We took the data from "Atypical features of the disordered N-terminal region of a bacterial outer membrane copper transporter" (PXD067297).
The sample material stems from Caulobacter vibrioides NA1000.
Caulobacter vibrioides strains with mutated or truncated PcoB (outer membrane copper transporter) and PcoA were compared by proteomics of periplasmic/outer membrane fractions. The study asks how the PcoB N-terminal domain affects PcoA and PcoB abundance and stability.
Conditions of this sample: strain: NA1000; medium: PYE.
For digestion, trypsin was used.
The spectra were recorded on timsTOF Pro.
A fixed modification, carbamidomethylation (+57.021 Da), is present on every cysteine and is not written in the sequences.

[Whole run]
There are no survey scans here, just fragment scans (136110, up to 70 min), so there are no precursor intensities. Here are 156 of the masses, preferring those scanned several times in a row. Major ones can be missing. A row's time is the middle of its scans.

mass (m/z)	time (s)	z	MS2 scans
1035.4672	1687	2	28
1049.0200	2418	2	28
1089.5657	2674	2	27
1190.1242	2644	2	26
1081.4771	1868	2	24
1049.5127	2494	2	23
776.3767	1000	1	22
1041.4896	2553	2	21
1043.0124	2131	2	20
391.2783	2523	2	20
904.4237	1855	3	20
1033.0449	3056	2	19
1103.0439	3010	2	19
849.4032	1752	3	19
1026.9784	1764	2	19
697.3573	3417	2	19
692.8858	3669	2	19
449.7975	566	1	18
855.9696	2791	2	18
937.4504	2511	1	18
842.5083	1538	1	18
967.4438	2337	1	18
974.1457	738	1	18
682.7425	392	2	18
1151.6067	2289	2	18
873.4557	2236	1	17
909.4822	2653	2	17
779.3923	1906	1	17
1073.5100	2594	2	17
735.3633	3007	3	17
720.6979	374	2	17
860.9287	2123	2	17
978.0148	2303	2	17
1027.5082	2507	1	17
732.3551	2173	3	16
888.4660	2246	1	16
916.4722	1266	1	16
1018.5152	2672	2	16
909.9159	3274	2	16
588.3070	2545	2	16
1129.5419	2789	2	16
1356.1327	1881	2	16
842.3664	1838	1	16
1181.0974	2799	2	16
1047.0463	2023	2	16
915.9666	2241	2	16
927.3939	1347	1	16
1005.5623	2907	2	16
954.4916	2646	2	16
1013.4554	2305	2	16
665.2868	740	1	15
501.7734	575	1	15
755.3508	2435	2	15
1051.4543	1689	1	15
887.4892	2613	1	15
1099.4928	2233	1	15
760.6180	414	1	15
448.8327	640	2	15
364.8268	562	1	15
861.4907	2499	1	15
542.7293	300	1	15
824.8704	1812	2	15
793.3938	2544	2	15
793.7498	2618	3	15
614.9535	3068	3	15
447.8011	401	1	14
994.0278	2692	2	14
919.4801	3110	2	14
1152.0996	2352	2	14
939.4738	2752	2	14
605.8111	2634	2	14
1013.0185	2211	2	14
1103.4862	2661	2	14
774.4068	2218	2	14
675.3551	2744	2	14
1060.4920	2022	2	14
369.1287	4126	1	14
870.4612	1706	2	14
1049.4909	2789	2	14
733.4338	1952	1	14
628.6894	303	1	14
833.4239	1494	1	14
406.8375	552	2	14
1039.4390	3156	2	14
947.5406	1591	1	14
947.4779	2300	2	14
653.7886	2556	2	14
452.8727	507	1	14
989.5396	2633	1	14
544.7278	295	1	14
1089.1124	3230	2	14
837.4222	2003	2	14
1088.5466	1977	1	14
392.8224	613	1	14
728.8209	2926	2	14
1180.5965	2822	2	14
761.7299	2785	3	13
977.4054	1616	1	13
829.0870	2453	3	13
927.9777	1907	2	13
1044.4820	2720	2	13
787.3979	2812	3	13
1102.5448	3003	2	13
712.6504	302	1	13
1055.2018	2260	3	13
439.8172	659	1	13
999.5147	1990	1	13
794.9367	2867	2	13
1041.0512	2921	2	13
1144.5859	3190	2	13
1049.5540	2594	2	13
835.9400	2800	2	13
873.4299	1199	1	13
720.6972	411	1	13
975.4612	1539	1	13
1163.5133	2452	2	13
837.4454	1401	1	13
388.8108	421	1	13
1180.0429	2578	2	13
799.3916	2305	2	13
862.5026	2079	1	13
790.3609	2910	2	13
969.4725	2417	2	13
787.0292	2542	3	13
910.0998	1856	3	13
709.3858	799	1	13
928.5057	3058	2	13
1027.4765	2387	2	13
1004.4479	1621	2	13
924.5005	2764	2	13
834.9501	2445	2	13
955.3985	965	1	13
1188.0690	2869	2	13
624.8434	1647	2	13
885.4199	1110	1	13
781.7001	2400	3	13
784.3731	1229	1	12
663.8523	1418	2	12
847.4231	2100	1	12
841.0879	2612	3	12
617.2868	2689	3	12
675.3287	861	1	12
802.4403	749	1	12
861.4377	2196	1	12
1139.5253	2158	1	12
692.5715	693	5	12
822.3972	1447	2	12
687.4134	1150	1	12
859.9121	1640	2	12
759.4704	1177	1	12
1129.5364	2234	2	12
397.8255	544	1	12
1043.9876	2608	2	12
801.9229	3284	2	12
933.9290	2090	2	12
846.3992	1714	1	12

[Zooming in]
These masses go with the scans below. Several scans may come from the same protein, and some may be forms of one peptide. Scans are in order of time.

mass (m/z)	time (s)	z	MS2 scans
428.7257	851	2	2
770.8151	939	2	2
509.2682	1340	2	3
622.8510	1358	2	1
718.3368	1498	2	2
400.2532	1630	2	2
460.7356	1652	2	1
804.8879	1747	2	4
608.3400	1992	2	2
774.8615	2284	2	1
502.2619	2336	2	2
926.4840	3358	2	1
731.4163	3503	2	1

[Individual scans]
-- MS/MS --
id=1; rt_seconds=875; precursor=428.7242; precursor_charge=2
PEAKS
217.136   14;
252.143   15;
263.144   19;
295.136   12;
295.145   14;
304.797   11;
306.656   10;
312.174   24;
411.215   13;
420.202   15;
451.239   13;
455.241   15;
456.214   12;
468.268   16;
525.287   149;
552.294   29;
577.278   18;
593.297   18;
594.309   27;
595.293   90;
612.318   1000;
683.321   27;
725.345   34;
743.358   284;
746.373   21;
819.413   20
Match: LMSGGVHR (0.99)
Fragment ions: 217.136 is a2+ | 263.144 is y5++ | 295.145 is y2-NH3+ | 312.174 is y2+ | 451.239 is y4-NH3+ | 468.268 is y4+ | 525.287 is y5+ | 594.309 is y6-H2O+ | 595.293 is y6-NH3+ | 612.318 is y6+ | 725.345 is y7-H2O+ | 743.358 is y7+

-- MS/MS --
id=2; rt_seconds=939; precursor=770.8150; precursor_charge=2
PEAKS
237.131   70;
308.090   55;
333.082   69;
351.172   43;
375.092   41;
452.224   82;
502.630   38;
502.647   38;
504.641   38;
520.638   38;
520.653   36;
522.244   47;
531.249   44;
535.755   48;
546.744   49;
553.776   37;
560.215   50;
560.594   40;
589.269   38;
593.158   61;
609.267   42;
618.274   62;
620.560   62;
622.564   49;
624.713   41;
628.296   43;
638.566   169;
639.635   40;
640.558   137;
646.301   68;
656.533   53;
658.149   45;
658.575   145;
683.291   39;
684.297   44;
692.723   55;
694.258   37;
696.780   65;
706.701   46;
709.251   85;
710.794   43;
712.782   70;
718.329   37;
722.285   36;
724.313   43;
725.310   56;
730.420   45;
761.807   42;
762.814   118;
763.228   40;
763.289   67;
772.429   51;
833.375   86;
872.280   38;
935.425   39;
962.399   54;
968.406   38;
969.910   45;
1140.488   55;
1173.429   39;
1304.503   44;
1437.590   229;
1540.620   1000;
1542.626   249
Match: VHNTGHWTQDGCE (0.80)
Fragment ions: 237.131 is b2+ | 308.090 is y2+ | 351.172 is b3+ | 452.224 is b4+ | 522.244 is b9-H2O++ | 531.249 is b9++ | 628.296 is b6-H2O+ | 646.301 is b6+ | 709.251 is y6+ | 761.807 is precursor-H2O++ | 1173.429 is y10-NH3+ | 1304.503 is y11+ | 1540.620 is precursor+

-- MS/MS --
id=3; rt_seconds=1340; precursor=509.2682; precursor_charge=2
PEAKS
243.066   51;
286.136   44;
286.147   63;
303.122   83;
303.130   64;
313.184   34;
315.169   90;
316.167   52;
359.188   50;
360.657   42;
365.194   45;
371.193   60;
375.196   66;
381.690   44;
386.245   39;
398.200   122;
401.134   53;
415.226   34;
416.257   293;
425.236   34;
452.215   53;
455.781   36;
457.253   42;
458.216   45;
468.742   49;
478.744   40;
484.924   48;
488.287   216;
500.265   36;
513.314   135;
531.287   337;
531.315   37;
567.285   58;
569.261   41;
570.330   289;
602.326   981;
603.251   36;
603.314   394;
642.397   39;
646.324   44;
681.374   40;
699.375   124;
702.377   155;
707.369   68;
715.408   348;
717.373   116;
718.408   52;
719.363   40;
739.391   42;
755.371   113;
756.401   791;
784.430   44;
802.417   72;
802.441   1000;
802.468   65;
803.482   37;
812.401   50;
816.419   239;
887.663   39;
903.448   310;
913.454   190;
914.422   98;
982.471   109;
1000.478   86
Match: SQSLADAVAR (0.99)
Fragment ions: 303.130 is b3+ | 371.193 is LADA internal | 398.200 is b4-H2O+ | 416.257 is y4+ | 500.265 is precursor-H2O++ | 531.287 is y5+ | 602.326 is y6+ | 715.408 is y7+ | 784.430 is y8-H2O+ | 802.441 is y8+

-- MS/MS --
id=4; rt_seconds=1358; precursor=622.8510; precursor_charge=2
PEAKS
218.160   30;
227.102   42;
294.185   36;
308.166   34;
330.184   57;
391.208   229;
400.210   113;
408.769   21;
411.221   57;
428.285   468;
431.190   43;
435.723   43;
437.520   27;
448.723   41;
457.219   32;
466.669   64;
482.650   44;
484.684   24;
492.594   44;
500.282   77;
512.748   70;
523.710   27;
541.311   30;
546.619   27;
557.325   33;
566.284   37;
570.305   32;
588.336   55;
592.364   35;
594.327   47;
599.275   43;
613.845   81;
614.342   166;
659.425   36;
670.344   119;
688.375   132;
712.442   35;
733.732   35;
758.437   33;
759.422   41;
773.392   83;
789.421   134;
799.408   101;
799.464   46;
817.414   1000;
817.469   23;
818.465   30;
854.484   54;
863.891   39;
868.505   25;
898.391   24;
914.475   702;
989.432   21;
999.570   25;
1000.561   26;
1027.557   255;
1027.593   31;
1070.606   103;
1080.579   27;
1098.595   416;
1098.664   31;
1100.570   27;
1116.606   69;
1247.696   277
Match: FSRPVTEPLAK (0.99)
Fragment ions: 227.102 is EP internal | 391.208 is b3+ | 400.210 is b7-H2O++ | 411.221 is EPLA internal | 428.285 is y4+ | 557.325 is y5+ | 570.305 is b5-NH3+ | 613.845 is precursor-H2O++ | 614.342 is precursor-NH3++ | 688.375 is b6+ | 789.421 is a7+ | 799.408 is b7-H2O+ | 817.414 is b7+ | 854.484 is y8+ | 914.475 is b8+ | 1027.557 is b9+ | 1080.579 is b10-H2O+ | 1098.595 is b10+

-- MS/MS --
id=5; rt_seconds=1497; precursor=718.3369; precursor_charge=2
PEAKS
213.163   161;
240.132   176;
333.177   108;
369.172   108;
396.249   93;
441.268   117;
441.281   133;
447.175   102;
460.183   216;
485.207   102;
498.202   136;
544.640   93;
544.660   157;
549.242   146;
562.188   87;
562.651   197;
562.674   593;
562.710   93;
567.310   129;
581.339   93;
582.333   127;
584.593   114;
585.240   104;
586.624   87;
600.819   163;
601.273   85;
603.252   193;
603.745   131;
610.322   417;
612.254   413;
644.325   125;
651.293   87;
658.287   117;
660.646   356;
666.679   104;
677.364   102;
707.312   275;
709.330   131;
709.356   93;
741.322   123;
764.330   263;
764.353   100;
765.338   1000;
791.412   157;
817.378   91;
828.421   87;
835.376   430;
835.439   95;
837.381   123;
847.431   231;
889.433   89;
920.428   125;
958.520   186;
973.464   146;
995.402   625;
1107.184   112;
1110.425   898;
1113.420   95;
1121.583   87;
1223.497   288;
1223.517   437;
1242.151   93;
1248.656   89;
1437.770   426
Match: VIIDCAGGTGDMAR (0.99)
Fragment ions: 213.163 is b2+ | 441.268 is b4+ | 460.183 is IDCA internal | 498.202 is y10++ | 549.242 is y5+ | 603.252 is y12-H2O++ | 603.745 is y12-NH3++ | 612.254 is y12++ | 707.312 is y7+ | 709.330 is precursor-H2O++ | 764.330 is y8+ | 835.376 is y9+ | 995.402 is y10+ | 1110.425 is y11+ | 1223.517 is y12+

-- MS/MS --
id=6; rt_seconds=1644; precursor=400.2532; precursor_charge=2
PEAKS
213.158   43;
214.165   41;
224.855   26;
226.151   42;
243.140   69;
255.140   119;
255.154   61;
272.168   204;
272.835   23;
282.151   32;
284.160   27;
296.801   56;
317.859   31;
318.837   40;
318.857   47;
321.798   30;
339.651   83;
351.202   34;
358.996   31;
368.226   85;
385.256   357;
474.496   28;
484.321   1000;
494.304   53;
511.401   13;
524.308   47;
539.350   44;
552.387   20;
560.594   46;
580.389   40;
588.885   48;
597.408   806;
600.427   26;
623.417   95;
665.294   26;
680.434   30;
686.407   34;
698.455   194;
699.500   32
Match: TTIVIPR (0.99)
Fragment ions: 213.158 is IV internal | 272.168 is y2+ | 368.226 is y3-NH3+ | 385.256 is y3+ | 484.321 is y4+ | 580.389 is y5-NH3+ | 597.408 is y5+ | 680.434 is y6-H2O+ | 698.455 is y6+

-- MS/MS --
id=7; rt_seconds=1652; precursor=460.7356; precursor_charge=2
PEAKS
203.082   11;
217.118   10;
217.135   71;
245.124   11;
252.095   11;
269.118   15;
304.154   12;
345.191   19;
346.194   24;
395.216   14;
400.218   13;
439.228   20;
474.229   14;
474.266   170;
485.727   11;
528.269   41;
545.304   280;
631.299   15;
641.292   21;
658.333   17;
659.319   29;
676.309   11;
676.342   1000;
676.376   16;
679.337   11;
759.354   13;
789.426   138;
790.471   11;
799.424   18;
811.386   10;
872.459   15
Match: MIMAGIER (0.99)
Fragment ions: 203.082 is MA internal | 217.135 is a2+ | 395.216 is y7++ | 400.218 is y3-NH3+ | 474.266 is y4+ | 545.304 is y5+ | 658.333 is y6-H2O+ | 659.319 is y6-NH3+ | 676.342 is y6+ | 789.426 is y7+

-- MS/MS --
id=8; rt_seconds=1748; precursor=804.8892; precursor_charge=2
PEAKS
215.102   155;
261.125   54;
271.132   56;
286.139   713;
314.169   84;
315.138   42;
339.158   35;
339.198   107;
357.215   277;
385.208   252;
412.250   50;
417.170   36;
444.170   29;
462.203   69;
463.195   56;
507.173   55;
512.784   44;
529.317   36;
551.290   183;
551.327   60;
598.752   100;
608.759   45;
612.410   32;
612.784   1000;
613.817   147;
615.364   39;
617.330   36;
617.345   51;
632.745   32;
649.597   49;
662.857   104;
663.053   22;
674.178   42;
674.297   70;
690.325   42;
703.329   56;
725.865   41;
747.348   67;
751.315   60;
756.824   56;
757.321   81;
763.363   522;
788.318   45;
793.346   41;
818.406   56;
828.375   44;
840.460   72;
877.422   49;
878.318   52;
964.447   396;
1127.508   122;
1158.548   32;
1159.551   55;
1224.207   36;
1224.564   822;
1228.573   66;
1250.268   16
Match: VDAVPYSNPDNYVR (0.99)
Fragment ions: 215.102 is b2+ | 261.125 is PY internal | 286.139 is b3+ | 357.215 is a4+ | 385.208 is b4+ | 551.290 is y4+ | 612.784 is y10++ | 763.363 is y6+ | 877.422 is y7+ | 964.447 is y8+ | 1127.508 is y9+ | 1224.564 is y10+

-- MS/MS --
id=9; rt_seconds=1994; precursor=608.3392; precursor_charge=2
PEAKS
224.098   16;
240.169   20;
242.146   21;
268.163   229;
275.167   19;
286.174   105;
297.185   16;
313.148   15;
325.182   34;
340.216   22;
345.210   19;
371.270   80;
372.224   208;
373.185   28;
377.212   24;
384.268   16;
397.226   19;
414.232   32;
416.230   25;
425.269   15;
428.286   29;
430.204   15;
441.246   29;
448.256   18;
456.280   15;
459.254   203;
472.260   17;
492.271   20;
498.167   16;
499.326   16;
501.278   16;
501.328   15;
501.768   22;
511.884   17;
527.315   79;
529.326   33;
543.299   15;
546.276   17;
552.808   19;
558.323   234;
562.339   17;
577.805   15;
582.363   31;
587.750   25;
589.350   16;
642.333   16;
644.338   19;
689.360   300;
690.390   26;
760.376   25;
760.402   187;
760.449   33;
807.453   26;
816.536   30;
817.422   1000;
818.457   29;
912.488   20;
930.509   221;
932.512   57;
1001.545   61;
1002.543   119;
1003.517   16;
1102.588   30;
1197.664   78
Match: LTALGAMVSPGAK (0.99)
Fragment ions: 268.163 is b3-H2O+ | 275.167 is y3+ | 286.174 is b3+ | 313.148 is SPGA internal | 372.224 is y4+ | 428.286 is a5+ | 441.246 is y5-H2O+ | 456.280 is b5+ | 459.254 is y5+ | 492.271 is y11-H2O++ | 501.278 is y11++ | 527.315 is b6+ | 558.323 is y6+ | 689.360 is y7+ | 760.402 is y8+ | 817.422 is y9+ | 912.488 is y10-H2O+ | 930.509 is y10+ | 1001.545 is y11+ | 1102.588 is y12+

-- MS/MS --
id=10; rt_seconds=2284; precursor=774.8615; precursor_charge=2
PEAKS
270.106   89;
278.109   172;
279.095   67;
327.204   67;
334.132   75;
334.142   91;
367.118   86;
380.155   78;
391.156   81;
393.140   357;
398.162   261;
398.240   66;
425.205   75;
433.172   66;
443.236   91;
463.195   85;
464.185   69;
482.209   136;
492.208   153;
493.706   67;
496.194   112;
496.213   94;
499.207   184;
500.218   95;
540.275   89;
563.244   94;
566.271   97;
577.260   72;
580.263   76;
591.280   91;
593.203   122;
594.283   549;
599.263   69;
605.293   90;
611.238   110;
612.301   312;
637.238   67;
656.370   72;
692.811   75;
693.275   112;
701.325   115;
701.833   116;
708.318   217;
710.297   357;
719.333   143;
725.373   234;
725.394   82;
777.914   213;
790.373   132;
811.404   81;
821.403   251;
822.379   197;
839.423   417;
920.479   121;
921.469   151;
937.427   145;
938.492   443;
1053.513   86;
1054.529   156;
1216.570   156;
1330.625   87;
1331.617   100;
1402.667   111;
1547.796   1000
Match: GGPDATINIVDYNAE (0.99)
Fragment ions: 270.106 is GPD internal | 279.095 is DY internal | 327.204 is NIV internal | 380.155 is b5-H2O+ | 393.140 is DYN internal | 398.162 is b5+ | 492.208 is VDYN internal | 496.213 is y4+ | 499.207 is b6+ | 594.283 is b7-H2O+ | 611.238 is y5+ | 612.301 is b7+ | 693.275 is y6-NH3+ | 708.318 is b8-H2O+ | 710.297 is y6+ | 821.403 is b9-H2O+ | 839.423 is b9+ | 920.479 is b10-H2O+ | 921.469 is b10-NH3+ | 937.427 is y8+ | 938.492 is b10+ | 1053.513 is b11+ | 1216.570 is b12+ | 1330.625 is b13+

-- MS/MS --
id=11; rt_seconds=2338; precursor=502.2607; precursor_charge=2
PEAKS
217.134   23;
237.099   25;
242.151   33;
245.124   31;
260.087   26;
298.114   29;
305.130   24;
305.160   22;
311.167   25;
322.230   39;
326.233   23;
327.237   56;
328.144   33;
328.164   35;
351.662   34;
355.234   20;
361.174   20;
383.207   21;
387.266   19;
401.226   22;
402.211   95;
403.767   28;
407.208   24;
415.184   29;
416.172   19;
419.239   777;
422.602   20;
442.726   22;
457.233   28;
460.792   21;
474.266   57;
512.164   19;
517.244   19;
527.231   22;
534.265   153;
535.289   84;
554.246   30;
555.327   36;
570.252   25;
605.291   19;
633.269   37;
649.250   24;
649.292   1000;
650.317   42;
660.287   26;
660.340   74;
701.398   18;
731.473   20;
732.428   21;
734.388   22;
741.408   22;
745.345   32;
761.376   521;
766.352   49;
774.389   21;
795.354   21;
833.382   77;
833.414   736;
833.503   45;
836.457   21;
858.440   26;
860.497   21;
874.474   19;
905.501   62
Match: GLAIDDPFR (0.99)
Fragment ions: 242.151 is b3+ | 305.160 is y2-NH3+ | 327.237 is a4+ | 355.234 is b4+ | 401.226 is y3-H2O+ | 402.211 is y3-NH3+ | 415.184 is AIDD internal | 419.239 is y3+ | 517.244 is y4-NH3+ | 534.265 is y4+ | 649.292 is y5+ | 745.345 is y6-NH3+ | 833.414 is y7+

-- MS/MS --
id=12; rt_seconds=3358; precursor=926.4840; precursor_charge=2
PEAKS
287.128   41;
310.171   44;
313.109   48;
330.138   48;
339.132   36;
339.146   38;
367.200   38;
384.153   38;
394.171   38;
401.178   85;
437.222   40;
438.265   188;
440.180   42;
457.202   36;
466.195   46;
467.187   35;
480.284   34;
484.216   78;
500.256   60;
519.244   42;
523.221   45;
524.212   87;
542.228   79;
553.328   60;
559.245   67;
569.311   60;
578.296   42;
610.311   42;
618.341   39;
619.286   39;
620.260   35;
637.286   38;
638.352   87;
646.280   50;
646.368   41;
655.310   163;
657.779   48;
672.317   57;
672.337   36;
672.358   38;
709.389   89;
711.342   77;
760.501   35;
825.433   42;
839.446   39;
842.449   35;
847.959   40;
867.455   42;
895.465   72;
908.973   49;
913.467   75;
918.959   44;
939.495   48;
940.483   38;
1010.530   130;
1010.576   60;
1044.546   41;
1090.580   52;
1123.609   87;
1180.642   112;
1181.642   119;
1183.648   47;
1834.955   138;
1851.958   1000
Match: GTAGNTGIGLAMVASALGYK (0.99)
Fragment ions: 310.171 is y2+ | 367.200 is y3+ | 384.153 is b5-NH3+ | 401.178 is b5+ | 480.284 is y4+ | 484.216 is b6-H2O+ | 542.228 is b7-NH3+ | 559.245 is b7+ | 638.352 is y6+ | 655.310 is b8-NH3+ | 672.337 is b8+ | 709.389 is y7+ | 711.342 is b9-H2O+ | 842.449 is b10+ | 895.465 is b11-H2O+ | 913.467 is b11+ | 939.495 is y9+ | 1010.530 is y10+ | 1123.609 is y11+ | 1180.642 is y12+ | 1181.642 is y12+ isotope | 1851.958 is precursor+

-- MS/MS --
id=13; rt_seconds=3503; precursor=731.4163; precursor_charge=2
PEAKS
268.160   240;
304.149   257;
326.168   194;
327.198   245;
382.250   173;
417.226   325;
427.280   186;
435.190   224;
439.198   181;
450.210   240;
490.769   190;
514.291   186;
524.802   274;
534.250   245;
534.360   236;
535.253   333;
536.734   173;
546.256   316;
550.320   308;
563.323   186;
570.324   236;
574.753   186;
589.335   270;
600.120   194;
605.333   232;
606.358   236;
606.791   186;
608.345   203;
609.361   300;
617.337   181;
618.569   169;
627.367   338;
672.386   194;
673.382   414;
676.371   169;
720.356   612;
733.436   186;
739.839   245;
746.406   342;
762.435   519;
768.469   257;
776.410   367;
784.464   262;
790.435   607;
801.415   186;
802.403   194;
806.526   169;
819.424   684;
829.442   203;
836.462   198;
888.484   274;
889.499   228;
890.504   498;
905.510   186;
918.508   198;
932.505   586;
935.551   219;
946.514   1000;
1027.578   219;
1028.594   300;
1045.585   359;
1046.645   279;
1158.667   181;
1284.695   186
Match: ILTALDYVGVIGVE (0.80)
Fragment ions: 304.149 is y3+ | 327.198 is GVIG internal | 417.226 is y4+ | 609.361 is b6-H2O+ | 627.367 is b6+ | 672.386 is y7+ | 762.435 is a7+ | 790.435 is b7+ | 889.499 is b8+ | 946.514 is b9+ | 1027.578 is b10-H2O+ | 1045.585 is b10+ | 1158.667 is b11+

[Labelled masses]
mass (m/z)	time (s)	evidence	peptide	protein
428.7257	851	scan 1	LMSGGVHR	ubiE
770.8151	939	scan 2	VHNTGHWTQDGCE (uncertain)	purK, if the peptide is right
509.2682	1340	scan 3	SQSLADAVAR	purK
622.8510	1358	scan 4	FSRPVTEPLAK	ubiE
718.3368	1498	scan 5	VIIDCAGGTGDMAR	ubiE
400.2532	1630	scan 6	TTIVIPR	Cysteine synthase (A0A0H3C9I7)
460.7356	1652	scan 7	MIMAGIER	ubiE
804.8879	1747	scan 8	VDAVPYSNPDNYVR	Cysteine synthase (A0A0H3C9I7)
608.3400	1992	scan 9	LTALGAMVSPGAK	purK
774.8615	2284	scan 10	GGPDATINIVDYNAE	ubiE
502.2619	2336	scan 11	GLAIDDPFR	Cysteine synthase (A0A0H3C9I7)
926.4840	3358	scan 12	GTAGNTGIGLAMVASALGYK	Cysteine synthase (A0A0H3C9I7)
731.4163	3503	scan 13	ILTALDYVGVIGVE (uncertain)	purK, if the peptide is right

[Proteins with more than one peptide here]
- Scans 1, 4, 5, 7 and 10: 5 peptides of Ubiquinone/menaquinone biosynthesis C-methyltransferase UbiE (ubiE, B8GVY5). These scans cover residues 39-46, 63-76, 90-112 and 172-182 of its 252 residues.
- Scans 3 and 9: 2 peptides of N5-carboxyaminoimidazole ribonucleotide synthase (purK, A0A0H3CBG8). These scans cover residues 89-101 and 132-141 of its 361 residues. Scans 2 and 13 may belong here too.
- Scans 6, 8, 11 and 12: 4 peptides of Cysteine synthase (CCNA_01493, A0A0H3C9I7). These scans cover residues 70-96, 116-129 and 247-255 of its 332 residues.